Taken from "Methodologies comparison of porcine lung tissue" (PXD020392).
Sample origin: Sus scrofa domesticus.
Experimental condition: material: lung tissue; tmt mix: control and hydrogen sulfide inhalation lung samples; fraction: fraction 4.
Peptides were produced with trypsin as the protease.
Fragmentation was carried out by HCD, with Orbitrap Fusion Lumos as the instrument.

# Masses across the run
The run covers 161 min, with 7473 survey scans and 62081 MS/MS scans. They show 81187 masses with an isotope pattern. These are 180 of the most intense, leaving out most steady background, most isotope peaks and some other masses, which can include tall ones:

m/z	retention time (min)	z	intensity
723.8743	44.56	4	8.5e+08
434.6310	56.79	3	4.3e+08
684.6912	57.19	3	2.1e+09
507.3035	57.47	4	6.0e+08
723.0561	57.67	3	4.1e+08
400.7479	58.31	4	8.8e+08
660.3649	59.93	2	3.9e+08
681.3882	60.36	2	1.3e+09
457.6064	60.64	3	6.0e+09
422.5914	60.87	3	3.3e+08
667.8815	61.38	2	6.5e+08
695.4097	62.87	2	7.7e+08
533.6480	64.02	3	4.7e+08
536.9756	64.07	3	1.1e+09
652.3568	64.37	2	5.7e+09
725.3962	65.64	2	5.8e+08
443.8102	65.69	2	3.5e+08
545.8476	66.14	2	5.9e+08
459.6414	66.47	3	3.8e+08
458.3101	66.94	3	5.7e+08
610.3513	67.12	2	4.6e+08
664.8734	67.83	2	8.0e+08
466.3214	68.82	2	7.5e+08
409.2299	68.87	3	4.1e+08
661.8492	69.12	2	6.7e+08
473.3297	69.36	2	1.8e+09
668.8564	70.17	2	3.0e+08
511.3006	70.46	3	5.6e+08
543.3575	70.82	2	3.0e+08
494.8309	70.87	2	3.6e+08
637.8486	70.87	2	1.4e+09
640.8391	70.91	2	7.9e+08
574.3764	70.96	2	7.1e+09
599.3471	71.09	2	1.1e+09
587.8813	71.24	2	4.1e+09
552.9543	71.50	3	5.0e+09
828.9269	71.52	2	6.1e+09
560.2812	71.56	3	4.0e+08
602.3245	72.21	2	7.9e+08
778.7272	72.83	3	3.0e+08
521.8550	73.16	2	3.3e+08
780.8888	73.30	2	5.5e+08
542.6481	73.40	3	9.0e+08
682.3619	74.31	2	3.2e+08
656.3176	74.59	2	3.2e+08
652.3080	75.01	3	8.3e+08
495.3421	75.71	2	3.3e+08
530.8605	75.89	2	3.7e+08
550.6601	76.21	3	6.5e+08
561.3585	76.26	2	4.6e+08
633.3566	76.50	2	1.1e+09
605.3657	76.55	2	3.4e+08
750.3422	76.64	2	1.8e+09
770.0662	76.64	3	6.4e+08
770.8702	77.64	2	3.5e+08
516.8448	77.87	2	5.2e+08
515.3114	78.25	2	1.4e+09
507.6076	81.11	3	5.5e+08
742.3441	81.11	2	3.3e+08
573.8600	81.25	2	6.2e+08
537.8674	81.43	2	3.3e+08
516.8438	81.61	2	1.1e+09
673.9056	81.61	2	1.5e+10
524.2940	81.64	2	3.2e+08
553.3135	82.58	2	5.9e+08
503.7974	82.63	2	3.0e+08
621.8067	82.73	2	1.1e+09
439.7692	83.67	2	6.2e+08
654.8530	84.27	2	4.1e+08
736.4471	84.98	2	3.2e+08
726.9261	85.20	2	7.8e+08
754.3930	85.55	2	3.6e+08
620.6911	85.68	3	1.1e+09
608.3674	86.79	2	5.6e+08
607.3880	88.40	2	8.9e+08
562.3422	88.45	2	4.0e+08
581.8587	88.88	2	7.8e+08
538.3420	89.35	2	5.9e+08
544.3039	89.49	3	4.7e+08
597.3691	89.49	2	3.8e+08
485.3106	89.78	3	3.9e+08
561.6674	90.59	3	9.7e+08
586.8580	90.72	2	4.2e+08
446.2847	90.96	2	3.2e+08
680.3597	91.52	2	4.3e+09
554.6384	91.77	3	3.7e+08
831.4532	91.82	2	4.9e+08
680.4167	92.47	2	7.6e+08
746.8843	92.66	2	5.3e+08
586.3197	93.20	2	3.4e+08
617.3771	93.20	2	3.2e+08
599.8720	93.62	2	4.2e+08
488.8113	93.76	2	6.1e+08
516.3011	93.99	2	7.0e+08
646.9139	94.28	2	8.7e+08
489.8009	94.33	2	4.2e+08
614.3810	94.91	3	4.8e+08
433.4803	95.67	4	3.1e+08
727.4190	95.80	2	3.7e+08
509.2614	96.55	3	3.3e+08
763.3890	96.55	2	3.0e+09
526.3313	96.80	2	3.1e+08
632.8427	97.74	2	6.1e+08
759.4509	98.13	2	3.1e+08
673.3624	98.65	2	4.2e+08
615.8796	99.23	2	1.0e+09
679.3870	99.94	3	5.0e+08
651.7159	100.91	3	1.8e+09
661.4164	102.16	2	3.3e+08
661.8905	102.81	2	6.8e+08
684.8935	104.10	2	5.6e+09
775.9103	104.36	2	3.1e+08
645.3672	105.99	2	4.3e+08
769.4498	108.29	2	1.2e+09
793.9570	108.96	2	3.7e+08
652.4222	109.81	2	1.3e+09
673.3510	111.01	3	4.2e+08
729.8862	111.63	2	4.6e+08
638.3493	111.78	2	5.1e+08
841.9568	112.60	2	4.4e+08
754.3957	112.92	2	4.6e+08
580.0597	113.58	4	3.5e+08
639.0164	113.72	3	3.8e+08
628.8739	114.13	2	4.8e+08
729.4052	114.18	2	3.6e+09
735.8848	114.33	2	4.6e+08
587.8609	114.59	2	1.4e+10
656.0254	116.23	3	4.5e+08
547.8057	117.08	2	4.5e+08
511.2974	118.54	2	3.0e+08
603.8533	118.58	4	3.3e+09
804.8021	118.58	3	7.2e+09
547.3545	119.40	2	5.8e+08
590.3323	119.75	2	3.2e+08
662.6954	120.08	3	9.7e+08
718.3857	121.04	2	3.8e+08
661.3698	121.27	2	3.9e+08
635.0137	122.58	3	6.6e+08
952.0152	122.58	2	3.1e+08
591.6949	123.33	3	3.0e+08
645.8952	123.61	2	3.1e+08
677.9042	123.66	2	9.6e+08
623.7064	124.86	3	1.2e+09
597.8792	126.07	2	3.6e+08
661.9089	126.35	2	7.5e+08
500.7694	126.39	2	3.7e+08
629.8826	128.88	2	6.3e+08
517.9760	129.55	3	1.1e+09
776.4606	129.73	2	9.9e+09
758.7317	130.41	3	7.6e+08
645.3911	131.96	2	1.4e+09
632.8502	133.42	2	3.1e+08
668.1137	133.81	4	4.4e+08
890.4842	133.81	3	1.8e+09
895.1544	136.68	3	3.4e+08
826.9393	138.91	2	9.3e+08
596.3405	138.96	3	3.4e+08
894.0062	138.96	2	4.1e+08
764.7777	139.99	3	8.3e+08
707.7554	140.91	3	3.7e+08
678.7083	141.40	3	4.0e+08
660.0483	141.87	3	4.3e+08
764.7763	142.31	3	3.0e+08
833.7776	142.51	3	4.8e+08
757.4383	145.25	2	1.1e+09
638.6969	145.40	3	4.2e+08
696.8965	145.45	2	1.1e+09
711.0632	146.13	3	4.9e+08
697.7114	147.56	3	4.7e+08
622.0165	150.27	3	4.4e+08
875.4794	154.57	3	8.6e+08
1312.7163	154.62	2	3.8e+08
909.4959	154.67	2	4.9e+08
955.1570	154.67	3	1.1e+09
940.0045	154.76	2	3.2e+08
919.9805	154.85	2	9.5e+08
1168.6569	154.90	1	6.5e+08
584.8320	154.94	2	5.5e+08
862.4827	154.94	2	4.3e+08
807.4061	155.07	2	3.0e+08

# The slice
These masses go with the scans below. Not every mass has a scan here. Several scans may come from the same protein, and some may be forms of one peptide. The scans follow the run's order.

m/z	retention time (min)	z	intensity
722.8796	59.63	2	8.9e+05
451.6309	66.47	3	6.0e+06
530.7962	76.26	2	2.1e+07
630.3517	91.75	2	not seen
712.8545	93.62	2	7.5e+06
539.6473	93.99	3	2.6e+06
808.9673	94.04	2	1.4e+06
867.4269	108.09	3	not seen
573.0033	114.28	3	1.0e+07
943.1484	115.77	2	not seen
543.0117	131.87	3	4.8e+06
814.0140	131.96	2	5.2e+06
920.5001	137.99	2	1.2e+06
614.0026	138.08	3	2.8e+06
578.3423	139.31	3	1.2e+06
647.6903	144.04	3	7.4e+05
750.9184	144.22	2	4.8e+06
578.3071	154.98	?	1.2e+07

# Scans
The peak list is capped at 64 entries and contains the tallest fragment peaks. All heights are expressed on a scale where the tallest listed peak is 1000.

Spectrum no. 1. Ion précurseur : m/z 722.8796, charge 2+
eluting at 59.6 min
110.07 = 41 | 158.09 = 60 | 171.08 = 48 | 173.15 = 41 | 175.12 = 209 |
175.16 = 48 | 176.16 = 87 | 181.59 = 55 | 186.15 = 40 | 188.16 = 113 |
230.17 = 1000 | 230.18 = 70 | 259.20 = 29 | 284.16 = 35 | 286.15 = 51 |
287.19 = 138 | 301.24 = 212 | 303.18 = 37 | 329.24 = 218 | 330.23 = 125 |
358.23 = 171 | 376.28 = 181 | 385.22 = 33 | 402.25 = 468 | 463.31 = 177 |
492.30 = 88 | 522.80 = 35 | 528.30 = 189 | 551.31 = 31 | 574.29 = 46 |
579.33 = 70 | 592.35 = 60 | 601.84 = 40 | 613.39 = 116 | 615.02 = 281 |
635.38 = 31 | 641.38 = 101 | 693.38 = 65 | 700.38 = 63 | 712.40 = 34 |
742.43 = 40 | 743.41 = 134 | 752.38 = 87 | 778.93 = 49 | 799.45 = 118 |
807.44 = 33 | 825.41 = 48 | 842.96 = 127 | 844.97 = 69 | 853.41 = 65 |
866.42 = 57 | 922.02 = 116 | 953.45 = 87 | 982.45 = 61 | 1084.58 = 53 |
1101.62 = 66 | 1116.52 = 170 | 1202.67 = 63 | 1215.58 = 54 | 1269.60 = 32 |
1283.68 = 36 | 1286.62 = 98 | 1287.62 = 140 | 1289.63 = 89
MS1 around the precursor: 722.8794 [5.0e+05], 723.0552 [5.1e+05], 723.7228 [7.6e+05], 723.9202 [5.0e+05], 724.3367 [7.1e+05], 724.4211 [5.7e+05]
Peptide call: (tmt)-VYSNC(cam)ESK(tmt)
Confidence in the match: 99%
Annotation: 230.17 (cleaved tag) | 329.24 (b1+) | 301.24 (a1+) | 376.28 (y1+) | 463.31 (y2+) | 1116.52 (y7+) | 492.30 (b2+) | 752.38 (y4+) | 953.45 (y6+) | 579.33 (b3+) | 693.38 (b4+) | 853.41 (b5+) | 982.45 (b6+) | 592.35 (y3+) | 866.42 (y5+) | 825.41 (a5+)

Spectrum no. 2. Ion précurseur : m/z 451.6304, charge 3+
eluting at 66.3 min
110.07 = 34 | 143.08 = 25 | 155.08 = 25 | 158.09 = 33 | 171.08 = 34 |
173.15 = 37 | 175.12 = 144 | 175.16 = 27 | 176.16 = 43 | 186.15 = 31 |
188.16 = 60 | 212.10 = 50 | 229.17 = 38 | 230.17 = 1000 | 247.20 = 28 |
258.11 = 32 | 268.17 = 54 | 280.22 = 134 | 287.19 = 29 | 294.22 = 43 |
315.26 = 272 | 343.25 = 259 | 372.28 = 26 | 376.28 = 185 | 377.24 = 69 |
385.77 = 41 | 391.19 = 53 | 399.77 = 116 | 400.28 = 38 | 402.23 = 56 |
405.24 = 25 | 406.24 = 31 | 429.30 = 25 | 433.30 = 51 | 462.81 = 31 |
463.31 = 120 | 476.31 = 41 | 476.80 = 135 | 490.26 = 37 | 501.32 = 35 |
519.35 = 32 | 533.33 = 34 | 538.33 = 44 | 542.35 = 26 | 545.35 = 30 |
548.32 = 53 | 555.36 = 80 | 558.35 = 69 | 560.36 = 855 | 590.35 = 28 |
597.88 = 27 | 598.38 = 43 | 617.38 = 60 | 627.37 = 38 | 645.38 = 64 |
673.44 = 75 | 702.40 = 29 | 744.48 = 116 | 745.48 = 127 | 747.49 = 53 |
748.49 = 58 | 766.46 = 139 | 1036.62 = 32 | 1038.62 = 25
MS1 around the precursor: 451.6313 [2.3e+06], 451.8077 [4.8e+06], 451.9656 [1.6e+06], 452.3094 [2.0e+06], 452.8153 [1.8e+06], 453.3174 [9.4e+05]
Peptide call: (tmt)-K(tmt)PNPGLIR
Confidence in the match: 90%
Annotation: 230.17 (cleaved tag) | 175.12 (y1+) | 766.46 (y7+) | 476.80 (b5++) | 399.77 (b3++) | 555.36 (y5+) | 538.33 (y5-NH3+) | 294.22 (b1++) | 158.09 (y1-NH3+)
Likely also present: (tmt)-FVGGSGQVSER, 3+, precursor 451.24. Ions: 391.19 (y3+) | 476.31 (b2+) | 490.26 (y4+) | 533.33 (b3+) | 590.35 (b4+)

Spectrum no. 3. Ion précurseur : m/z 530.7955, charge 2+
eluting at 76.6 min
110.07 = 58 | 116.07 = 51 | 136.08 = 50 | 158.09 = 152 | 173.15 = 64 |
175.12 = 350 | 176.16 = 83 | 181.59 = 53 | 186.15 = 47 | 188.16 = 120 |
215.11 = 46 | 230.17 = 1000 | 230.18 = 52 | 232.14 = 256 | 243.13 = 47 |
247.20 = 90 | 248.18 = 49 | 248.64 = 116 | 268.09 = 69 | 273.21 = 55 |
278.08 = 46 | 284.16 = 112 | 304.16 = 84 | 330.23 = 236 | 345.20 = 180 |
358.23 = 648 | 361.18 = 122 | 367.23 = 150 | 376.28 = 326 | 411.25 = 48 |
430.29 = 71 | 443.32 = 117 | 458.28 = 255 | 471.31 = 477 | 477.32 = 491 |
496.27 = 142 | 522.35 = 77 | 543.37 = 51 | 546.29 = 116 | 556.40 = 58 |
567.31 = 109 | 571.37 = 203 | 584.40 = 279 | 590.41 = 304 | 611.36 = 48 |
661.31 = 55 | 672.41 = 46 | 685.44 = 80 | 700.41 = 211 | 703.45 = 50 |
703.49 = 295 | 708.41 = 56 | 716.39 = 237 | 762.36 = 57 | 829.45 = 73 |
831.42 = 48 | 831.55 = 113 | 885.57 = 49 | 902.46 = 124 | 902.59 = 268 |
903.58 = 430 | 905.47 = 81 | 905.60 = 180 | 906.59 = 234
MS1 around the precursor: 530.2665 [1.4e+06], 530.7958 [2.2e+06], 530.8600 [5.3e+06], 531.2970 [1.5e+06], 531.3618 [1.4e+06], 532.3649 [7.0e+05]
Peptide call: (tmt)-DLLEEGR
Confidence in the match: 99%
Annotation: 230.17 (cleaved tag) | 175.12 (y1+) | 232.14 (y2+) | 458.28 (b2+) | 716.39 (y6+) | 700.41 (b4+) | 571.37 (b3+) | 345.20 (b1+) | 158.09 (y1-NH3+) | 361.18 (y3+) | 829.45 (b5+) | 430.29 (a2+) | 543.37 (a3+) | 672.41 (a4+) | 215.11 (y2-NH3+)
Likely also present: (tmt)-HEAM(ox)ITDLEER, 3+, precursor 530.27. Ions: 304.16 (y2+) | 496.27 (b2+) | 546.29 (y4+) | 567.31 (b3+) | 661.31 (y5+) | 762.36 (y6+)

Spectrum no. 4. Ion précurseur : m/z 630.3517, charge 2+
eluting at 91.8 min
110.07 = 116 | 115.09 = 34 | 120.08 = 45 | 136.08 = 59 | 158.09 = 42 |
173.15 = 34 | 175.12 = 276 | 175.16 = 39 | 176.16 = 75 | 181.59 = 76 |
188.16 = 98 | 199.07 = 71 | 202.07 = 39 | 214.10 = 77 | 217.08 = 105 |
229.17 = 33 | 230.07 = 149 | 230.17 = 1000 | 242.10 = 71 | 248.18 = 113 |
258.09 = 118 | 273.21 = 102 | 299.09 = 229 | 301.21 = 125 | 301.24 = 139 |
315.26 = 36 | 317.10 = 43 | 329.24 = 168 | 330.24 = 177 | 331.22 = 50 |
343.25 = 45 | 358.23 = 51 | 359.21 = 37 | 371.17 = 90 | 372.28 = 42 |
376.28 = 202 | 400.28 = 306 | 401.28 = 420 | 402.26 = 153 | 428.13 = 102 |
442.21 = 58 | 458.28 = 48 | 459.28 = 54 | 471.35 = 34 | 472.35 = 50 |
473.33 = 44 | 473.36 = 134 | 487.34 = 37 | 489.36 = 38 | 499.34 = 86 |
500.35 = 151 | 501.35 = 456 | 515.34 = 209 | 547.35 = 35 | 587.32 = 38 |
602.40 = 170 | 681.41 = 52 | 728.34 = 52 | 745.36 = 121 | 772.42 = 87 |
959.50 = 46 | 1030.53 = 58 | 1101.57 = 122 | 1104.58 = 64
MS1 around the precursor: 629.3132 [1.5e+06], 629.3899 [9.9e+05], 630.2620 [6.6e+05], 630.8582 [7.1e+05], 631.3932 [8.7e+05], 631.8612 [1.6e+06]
Peptide call: (tmt)-ATIPC(cam)LAER
Confidence in the match: 98%
Annotation: 230.17 (cleaved tag) | 175.12 (y1+) | 515.34 (b3+) | 402.26 (b2+) | 301.21 (b1+) | 745.36 (y6+) | 273.21 (a1+) | 772.42 (b5+) | 728.34 (y6-NH3+) | 959.50 (y8+) | 158.09 (y1-NH3+) | 487.34 (a3+)

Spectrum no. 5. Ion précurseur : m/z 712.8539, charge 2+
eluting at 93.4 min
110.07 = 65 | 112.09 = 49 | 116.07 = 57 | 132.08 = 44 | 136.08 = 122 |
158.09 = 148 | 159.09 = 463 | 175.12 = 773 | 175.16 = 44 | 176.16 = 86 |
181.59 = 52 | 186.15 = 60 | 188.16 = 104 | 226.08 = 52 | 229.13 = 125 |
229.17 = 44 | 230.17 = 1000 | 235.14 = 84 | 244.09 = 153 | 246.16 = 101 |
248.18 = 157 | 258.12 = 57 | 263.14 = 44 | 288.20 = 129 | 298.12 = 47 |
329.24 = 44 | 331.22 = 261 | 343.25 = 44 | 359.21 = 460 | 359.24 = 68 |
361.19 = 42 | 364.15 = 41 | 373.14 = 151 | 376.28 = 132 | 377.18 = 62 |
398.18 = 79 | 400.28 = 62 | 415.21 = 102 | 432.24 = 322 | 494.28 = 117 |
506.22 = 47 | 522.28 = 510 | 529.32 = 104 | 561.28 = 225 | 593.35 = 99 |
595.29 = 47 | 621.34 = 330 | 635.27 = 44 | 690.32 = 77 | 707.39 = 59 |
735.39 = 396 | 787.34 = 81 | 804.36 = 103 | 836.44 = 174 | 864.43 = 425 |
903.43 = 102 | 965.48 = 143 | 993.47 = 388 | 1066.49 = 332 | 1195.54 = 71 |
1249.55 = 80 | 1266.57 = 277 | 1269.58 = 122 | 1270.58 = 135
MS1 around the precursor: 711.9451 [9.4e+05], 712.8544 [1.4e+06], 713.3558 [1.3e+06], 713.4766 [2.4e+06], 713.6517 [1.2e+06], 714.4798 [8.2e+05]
Peptide call: (tmt)-EYVNEEWAR
Confidence in the match: 99%
Annotation: 230.17 (cleaved tag) | 175.12 (y1+) | 522.28 (b2+) | 159.09 (W immonium) | 359.21 (b1+) | 864.43 (b5+) | 735.39 (b4+) | 993.47 (b6+) | 1066.49 (y8+) | 621.34 (b3+) | 432.24 (y3+) | 331.22 (a1+) | 561.28 (y4+) | 836.44 (a5+) | 244.09 (int. NE) | 373.14 (int. NEE) | 158.09 (y1-NH3+) | 965.48 (a6+) | 229.13 (y2-NH3+) | 136.08 (Y immonium) | 494.28 (a2+) | 804.36 (y6+) | 903.43 (y7+) | 415.21 (y3-NH3+) | 246.16 (y2+) | 593.35 (a3+) | 235.14 (int. YV-CO) | 787.34 (y6-NH3+) | 690.32 (y5+) | 377.18 (int. YVN) | 707.39 (a4+) | 258.12 (int. WA) | 226.08 (int. NE-H2O) | 112.09 (R-NH3 immonium) | 506.22 (int. YVNE) | 263.14 (int. YV)

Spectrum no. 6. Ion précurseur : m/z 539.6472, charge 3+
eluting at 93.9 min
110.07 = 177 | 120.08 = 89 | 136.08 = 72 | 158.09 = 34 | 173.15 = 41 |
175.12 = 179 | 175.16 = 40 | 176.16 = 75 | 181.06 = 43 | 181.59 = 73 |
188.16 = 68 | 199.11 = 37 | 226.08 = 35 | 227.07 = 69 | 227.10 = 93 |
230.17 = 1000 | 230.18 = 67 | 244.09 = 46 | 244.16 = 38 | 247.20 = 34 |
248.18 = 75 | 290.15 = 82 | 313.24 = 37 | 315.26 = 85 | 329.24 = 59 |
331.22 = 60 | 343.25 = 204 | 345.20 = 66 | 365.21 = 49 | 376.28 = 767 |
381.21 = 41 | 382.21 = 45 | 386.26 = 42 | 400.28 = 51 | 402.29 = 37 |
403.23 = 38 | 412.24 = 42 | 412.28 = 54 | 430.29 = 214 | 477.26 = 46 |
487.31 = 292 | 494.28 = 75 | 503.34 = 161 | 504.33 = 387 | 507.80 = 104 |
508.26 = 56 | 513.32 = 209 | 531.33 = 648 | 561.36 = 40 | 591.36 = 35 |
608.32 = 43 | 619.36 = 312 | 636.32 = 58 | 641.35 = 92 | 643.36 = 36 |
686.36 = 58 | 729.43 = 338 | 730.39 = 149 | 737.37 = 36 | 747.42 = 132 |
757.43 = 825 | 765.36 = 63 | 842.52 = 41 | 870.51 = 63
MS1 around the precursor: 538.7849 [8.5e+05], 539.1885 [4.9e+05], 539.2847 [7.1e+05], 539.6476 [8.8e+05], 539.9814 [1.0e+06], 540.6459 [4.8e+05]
Peptide call: (tmt)-LSTPEIQDQK(tmt)
Confidence in the match: 99%
Annotation: 230.17 (cleaved tag) | 757.43 (b5+) | 376.28 (y1+) | 531.33 (b3+) | 504.33 (y2+) | 729.43 (a5+) | 619.36 (y3+) | 487.31 (y2-NH3+) | 430.29 (b2+) | 513.32 (b3-H2O+) | 343.25 (b1+) | 503.34 (a3+) | 730.39 (y4-NH3+) | 747.42 (y4+) | 227.10 (int. PE) | 315.26 (a1+) | 870.51 (b6+) | 412.28 (b2-H2O+) | 365.21 (y4-H2O++) | 244.09 (int. QD) | 842.52 (a6+) | 244.16 (y2-NH3++) | 199.11 (int. TP) | 402.29 (a2+)

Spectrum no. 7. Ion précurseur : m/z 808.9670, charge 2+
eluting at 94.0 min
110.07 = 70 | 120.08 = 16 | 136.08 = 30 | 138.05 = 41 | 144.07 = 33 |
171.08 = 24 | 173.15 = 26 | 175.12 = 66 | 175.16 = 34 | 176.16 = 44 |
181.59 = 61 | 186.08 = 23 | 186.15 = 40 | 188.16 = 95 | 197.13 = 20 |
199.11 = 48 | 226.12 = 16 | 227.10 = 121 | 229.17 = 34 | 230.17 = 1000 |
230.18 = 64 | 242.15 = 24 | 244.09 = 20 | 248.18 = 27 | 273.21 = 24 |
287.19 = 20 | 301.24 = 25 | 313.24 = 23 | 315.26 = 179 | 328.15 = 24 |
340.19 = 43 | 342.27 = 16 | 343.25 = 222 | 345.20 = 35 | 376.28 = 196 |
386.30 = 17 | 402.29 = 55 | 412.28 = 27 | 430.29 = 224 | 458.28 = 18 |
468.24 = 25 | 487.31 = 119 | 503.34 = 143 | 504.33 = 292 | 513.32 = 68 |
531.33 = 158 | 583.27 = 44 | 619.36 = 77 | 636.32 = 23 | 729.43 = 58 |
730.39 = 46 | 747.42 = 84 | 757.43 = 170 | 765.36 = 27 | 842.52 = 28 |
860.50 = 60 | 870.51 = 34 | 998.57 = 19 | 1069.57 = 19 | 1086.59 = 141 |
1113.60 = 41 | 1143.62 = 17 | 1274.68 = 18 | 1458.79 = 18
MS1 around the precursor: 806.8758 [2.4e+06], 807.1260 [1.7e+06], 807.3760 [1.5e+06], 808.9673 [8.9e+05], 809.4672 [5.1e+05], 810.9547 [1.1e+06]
The same neutral mass as scan 6, at another charge and at about the same time. The peaks in common include that scan's b2+, b3+, b5+, b6+, y1+, y2+, y3+ and y4+.
Peptide call: (tmt)-LSTPEIQDQK(tmt)
Confidence in the match: 99%
Annotation: 230.17 (cleaved tag) | 504.33 (y2+) | 430.29 (b2+) | 343.25 (b1+) | 376.28 (y1+) | 315.26 (a1+) | 757.43 (b5+) | 531.33 (b3+) | 503.34 (a3+) | 1086.59 (y7+) | 227.10 (int. PE) | 487.31 (y2-NH3+) | 747.42 (y4+) | 619.36 (y3+) | 513.32 (b3-H2O+) | 860.50 (y5+) | 729.43 (a5+) | 402.29 (a2+) | 199.11 (int. TP) | 730.39 (y4-NH3+) | 583.27 (int. PEIQD) | 340.19 (int. PEI) | 1113.60 (b8+) | 870.51 (b6+) | 842.52 (a6+) | 412.28 (b2-H2O+) | 468.24 (int. PEIQ) | 242.15 (int. IQ) | 328.15 (int. TPE) | 244.09 (int. QD) | 998.57 (b7+) | 1069.57 (y7-NH3+) | 1274.68 (y9+)

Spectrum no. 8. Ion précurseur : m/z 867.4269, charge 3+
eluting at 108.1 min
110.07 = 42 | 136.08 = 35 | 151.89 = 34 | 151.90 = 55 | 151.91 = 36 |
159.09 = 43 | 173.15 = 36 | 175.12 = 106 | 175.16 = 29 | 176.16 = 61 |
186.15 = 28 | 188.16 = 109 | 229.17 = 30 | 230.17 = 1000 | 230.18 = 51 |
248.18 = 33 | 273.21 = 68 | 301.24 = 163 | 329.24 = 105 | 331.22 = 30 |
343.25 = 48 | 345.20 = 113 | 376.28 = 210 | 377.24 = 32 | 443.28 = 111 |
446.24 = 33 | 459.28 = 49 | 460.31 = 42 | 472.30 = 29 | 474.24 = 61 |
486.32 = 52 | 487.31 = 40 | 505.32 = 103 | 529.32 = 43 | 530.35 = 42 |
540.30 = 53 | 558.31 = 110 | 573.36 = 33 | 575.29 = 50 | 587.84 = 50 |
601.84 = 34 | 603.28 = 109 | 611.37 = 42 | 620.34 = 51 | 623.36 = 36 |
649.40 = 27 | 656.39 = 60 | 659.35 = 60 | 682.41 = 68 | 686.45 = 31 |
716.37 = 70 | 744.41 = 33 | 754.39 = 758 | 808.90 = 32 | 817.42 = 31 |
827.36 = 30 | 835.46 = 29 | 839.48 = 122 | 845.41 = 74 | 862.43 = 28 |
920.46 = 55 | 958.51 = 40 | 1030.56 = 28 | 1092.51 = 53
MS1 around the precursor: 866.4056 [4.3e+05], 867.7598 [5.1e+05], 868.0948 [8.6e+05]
Peptide call: (tmt)-DEELEK(tmt)DTM(ox)DNWDEK(tmt)
Confidence in the match: 99%
Annotation: 230.17 (cleaved tag) | 376.28 (y1+) | 345.20 (b1+) | 603.28 (b3+) | 505.32 (y2+) | 845.41 (b5+) | 716.37 (b4+) | 474.24 (b2+) | 659.35 (b7++) | 920.46 (y5+) | 620.34 (y3+) | 575.29 (a3+) | 159.09 (W immonium) | 487.31 (y2-H2O+) | 601.84 (b6++) | 446.24 (a2+) | 817.42 (a5+)

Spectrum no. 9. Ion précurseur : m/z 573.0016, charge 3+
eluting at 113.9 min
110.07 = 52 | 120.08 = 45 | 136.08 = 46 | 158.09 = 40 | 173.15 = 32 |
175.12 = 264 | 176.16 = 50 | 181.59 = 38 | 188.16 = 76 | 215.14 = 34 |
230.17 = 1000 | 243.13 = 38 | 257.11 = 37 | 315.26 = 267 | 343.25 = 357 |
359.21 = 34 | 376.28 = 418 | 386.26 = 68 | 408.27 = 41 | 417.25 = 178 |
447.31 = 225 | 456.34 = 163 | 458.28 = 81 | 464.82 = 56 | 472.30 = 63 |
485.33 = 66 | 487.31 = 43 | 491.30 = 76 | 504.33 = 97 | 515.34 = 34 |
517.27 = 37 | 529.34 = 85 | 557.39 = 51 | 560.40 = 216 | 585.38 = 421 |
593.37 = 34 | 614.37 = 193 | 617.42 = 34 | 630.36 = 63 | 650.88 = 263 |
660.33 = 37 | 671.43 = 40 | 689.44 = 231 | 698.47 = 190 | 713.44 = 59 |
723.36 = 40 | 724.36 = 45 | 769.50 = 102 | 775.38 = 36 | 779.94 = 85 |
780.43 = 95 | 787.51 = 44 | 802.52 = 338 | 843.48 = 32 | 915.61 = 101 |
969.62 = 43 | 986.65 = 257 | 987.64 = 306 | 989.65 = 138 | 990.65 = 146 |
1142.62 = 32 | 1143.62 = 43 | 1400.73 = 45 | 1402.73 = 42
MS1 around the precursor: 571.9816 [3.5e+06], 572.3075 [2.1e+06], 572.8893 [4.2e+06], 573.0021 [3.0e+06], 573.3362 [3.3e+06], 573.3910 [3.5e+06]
Peptide call: (tmt)-IDK(tmt)LEQDIER
Confidence in the match: 99%
Annotation: 230.17 (cleaved tag) | 343.25 (b1+) | 315.26 (a1+) | 175.12 (y1+) | 650.88 (b7++) | 417.25 (y3+) | 529.34 (b5++) | 458.28 (b2+) | 630.36 (y8++) | 464.82 (b4++) | 408.27 (b3++) | 158.09 (y1-NH3+) | 660.33 (y5+) | 593.37 (b6++)

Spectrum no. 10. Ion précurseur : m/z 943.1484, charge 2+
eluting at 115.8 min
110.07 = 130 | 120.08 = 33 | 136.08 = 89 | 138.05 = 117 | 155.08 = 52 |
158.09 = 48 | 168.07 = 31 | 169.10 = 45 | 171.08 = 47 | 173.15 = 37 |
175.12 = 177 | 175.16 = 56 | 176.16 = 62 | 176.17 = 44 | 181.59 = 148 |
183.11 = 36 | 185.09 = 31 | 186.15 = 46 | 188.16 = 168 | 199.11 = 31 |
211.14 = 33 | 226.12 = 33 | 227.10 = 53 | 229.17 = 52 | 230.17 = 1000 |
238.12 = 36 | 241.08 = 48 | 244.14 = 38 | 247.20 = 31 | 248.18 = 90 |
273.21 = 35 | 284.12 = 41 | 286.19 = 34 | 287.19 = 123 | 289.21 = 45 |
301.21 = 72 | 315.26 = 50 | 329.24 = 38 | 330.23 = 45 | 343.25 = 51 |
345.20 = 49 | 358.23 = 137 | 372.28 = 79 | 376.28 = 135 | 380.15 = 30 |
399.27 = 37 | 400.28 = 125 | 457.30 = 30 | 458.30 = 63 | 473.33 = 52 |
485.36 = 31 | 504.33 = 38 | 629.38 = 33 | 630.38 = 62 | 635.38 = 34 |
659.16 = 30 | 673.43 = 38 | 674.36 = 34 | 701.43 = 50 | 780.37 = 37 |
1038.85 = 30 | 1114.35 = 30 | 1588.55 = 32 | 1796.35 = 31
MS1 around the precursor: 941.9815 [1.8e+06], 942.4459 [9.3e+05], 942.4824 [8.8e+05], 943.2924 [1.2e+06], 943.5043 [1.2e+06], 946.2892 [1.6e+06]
Peptide call: no peptide assigned

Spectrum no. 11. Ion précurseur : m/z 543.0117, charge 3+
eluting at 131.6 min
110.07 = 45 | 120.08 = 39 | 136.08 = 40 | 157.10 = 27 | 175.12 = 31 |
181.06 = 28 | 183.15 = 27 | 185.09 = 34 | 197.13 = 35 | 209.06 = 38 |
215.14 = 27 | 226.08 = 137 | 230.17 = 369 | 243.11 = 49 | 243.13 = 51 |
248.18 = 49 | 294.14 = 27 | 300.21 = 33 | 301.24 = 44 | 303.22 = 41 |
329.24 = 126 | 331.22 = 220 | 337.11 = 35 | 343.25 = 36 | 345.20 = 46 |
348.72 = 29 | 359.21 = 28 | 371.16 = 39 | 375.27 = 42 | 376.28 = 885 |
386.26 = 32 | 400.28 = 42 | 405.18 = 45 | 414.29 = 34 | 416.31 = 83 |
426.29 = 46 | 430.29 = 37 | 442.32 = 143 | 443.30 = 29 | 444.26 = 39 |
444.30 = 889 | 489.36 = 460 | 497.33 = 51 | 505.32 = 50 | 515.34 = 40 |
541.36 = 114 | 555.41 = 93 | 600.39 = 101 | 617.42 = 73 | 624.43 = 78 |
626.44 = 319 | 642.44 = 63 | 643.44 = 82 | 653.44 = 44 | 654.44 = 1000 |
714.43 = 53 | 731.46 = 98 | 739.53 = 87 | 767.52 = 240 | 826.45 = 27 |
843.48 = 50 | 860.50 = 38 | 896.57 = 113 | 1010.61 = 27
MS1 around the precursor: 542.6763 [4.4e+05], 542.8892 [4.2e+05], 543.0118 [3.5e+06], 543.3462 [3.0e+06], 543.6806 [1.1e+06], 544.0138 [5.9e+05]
Peptide call: (tmt)-TLPLLENQIK(tmt)
Confidence in the match: 99%
Annotation: 654.44 (b4+) | 444.30 (b2+) | 376.28 (y1+) | 489.36 (y2+) | 230.17 (cleaved tag) | 626.44 (a4+) | 767.52 (b5+) | 331.22 (b1+) | 541.36 (b3+) | 896.57 (b6+) | 600.39 (y3-NH3+) | 731.46 (y4+) | 739.53 (a5+) | 416.31 (a2+) | 617.42 (y3+) | 714.43 (y4-NH3+) | 243.13 (int. LE) | 843.48 (y5-NH3+) | 243.11 (int. NQ) | 426.29 (b2-H2O+) | 303.22 (a1+) | 860.50 (y5+) | 215.14 (int. LE-CO) | 1010.61 (b7+)

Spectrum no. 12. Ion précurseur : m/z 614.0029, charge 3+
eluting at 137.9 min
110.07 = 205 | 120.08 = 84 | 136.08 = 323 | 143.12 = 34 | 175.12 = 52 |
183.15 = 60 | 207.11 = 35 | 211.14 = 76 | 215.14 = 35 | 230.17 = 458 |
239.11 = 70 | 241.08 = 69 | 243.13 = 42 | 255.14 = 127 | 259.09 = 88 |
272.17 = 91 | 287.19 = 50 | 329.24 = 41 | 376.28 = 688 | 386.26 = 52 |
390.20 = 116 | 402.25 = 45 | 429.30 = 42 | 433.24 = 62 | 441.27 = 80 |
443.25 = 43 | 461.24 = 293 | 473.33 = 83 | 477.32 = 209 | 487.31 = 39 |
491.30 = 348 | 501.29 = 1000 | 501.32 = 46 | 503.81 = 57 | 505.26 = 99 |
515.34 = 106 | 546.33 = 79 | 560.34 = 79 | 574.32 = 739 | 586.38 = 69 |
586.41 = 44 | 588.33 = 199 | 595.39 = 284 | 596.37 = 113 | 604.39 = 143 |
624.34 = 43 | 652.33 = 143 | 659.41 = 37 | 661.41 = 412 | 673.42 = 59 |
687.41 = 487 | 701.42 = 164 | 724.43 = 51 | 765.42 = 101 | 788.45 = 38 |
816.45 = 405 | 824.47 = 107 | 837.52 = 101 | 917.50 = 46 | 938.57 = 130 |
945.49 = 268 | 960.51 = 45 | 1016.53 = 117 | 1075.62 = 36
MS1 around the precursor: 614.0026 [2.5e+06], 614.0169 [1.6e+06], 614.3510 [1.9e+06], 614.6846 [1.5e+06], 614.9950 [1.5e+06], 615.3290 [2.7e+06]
Peptide call: (tmt)-C(cam)ALIEEAYGLDK(tmt)
Confidence in the match: 99%
Annotation: 574.32 (b3+) | 376.28 (y1+) | 687.41 (b4+) | 230.17 (cleaved tag) | 661.41 (y4+) | 816.45 (b5+) | 491.30 (y2+) | 136.08 (Y immonium) | 461.24 (b2+) | 945.49 (b6+) | 604.39 (y3+) | 1016.53 (b7+) | 390.20 (b1+) | 824.47 (y5+) | 259.09 (int. EE) | 546.33 (a3+) | 586.38 (y3-H2O+) | 241.08 (int. EE-H2O) | 433.24 (a2+) | 917.50 (a6+) | 243.13 (int. IE) | 788.45 (a5+) | 659.41 (a4+) | 215.14 (int. IE-CO)

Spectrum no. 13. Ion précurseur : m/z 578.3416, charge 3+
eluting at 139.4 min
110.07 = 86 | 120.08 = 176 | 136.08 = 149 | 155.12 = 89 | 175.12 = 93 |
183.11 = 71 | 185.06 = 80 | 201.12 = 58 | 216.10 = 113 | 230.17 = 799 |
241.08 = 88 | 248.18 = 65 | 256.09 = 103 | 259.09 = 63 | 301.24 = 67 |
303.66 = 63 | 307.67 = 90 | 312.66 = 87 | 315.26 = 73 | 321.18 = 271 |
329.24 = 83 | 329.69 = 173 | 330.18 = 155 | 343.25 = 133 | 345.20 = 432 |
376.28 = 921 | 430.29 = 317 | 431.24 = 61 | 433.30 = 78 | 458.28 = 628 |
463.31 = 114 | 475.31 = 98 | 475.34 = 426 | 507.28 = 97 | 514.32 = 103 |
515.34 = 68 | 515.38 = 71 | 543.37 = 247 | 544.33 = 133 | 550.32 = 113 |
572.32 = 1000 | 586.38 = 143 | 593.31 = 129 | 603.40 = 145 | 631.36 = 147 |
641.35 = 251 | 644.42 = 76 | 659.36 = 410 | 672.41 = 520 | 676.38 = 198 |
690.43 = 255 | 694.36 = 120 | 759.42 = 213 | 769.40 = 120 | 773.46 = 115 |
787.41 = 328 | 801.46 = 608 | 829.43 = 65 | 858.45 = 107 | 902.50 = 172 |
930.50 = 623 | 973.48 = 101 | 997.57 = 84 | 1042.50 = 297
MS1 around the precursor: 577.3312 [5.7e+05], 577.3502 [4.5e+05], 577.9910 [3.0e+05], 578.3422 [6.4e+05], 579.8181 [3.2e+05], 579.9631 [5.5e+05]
Peptide call: (tmt)-LSLEEELSQVK(tmt)
Confidence in the match: 99%
Annotation: 376.28 (y1+) | 230.17 (cleaved tag) | 930.50 (b6+) | 801.46 (b5+) | 672.41 (b4+) | 475.34 (y2+) | 430.29 (b2+) | 690.43 (y4+) | 543.37 (b3+) | 902.50 (a6+) | 603.40 (y3+) | 586.38 (y3-NH3+) | 343.25 (b1+) | 773.46 (a5+) | 644.42 (a4+) | 315.26 (a1+) | 515.38 (a3+)

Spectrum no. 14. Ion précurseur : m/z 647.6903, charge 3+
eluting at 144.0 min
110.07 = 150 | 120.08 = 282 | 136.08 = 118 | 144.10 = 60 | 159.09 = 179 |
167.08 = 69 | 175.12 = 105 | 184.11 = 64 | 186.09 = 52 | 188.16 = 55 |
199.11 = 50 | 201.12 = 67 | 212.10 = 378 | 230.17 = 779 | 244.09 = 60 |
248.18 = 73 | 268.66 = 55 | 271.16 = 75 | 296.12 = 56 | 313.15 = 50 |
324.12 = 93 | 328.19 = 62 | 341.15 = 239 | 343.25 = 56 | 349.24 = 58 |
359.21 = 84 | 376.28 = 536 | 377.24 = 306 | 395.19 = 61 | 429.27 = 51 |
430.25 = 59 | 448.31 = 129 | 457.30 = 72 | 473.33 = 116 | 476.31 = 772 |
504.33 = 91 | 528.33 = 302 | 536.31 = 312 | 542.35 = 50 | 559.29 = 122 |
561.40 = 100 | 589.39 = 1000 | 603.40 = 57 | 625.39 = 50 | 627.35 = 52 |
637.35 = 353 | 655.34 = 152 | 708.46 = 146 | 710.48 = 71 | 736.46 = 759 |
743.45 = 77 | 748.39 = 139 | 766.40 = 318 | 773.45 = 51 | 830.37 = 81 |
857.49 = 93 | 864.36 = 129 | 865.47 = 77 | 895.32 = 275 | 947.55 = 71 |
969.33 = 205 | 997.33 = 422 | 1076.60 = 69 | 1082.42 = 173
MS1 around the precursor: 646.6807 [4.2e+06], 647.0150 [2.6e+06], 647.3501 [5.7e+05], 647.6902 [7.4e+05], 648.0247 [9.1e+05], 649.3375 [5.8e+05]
Peptide call: (tmt)-FVIFPNEVETC(cam)K(tmt)
Confidence in the match: 99%
Annotation: 589.39 (b3+) | 230.17 (cleaved tag) | 476.31 (b2+) | 736.46 (b4+) | 376.28 (y1+) | 212.10 (int. PN) | 637.35 (y3+) | 766.40 (y4+) | 536.31 (y2+) | 377.24 (b1+) | 120.08 (F immonium) | 341.15 (int. PNE) | 708.46 (a4+) | 748.39 (y4-H2O+) | 448.31 (a2+) | 561.40 (a3+) | 865.47 (y5+) | 947.55 (b6+) | 1076.60 (b7+) | 184.11 (int. PN-CO) | 244.09 (int. NE) | 349.24 (a1+) | 268.66 (y2++)

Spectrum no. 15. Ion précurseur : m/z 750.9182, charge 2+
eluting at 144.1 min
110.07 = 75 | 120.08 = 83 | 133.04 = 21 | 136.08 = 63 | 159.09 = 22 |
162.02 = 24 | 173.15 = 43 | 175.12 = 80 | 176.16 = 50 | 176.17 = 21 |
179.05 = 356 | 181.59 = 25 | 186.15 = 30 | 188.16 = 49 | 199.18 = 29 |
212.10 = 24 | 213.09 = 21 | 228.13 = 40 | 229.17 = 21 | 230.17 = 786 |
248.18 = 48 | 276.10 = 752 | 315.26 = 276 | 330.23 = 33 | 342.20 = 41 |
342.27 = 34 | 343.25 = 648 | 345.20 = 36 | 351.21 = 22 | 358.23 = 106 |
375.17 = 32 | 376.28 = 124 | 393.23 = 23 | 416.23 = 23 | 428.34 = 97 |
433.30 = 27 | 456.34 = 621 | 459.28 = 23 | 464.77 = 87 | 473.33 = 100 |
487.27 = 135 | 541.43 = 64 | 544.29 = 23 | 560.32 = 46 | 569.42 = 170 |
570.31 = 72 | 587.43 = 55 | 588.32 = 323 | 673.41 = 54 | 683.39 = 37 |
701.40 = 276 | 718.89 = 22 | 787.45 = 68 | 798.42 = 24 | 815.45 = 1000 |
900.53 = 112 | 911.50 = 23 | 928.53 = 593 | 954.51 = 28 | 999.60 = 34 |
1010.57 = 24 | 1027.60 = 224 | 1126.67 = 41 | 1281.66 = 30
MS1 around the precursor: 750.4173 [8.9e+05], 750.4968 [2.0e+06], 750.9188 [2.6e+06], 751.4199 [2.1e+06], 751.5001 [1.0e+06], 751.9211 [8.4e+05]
Peptide call: (tmt)-QETINLVVVPC(cam)
Confidence in the match: 99%
Annotation: 815.45 (b5+) | 230.17 (cleaved tag) | 276.10 (y2+) | 928.53 (b6+) | 179.05 (y1+) | 588.32 (b3+) | 701.40 (b4+) | 1027.60 (b7+) | 487.27 (b2+) | 900.53 (a6+) | 358.23 (b1+) | 570.31 (b3-H2O+) | 787.45 (a5+) | 673.41 (a4+) | 560.32 (a3+) | 1126.67 (b8+) | 228.13 (int. IN) | 683.39 (b4-H2O+) | 999.60 (a7+) | 330.23 (a1+) | 375.17 (y3+) | 798.42 (b5-NH3+) | 1010.57 (b7-NH3+) | 911.50 (b6-NH3+) | 459.28 (a2+) | 133.04 (C(cam) immonium)

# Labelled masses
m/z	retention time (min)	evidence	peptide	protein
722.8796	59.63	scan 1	(tmt)-VYSNC(cam)ESK(tmt)	a variant or close relative of MX1
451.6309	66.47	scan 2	(tmt)-K(tmt)PNPGLIR	SH3D19
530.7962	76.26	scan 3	(tmt)-DLLEEGR	MX1
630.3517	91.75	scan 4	(tmt)-ATIPC(cam)LAER	MX1
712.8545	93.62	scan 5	(tmt)-EYVNEEWAR	SH3D19
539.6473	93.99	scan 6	(tmt)-LSTPEIQDQK(tmt)	Karyopherin subunit alpha 1 (A0A8D1SJB8)
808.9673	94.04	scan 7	(tmt)-LSTPEIQDQK(tmt)	Karyopherin subunit alpha 1 (A0A8D1SJB8)
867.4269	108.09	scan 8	(tmt)-DEELEK(tmt)DTM(ox)DNWDEK(tmt)	ZC3H15
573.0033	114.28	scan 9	(tmt)-IDK(tmt)LEQDIER	ZC3H15
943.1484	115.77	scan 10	unlabelled	-
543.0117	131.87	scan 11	(tmt)-TLPLLENQIK(tmt)	MX1
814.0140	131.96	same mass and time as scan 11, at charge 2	(tmt)-TLPLLENQIK(tmt)	MX1
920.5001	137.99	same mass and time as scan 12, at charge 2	(tmt)-C(cam)ALIEEAYGLDK(tmt)	Karyopherin subunit alpha 1 (A0A8D1SJB8)
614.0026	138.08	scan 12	(tmt)-C(cam)ALIEEAYGLDK(tmt)	Karyopherin subunit alpha 1 (A0A8D1SJB8)
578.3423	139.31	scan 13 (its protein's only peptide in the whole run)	(tmt)-LSLEEELSQVK(tmt)	LRRC45 (rests on one peptide)
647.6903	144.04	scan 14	(tmt)-FVIFPNEVETC(cam)K(tmt)	Karyopherin subunit alpha 1 (A0A8D1SJB8)
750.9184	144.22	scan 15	(tmt)-QETINLVVVPC(cam)	MX1
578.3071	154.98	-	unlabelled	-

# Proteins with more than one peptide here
- Scans 1, 3, 4, 11 and 15: 5 peptides of Interferon-induced GTP-binding protein Mx1 (MX1, P27594) or of its close relatives.
- Scans 2 and 5: 2 peptides of SH3 domain containing 19 (SH3D19, A0A4X1SLU5). These scans cover residues 386-393 and 880-888 of its 1067 residues.
- Scans 6, 7, 12 and 14: 3 peptides of Karyopherin subunit alpha 1 (A0A8D1SJB8). These scans cover residues 432-443, 609-618 and 1204-1215 of its 1273 residues.
- Scans 8 and 9: 2 peptides of Zinc finger CCCH domain-containing protein 15 (ZC3H15, A0A8D1EJA5). These scans cover residues 142-156 and 267-276 of its 426 residues.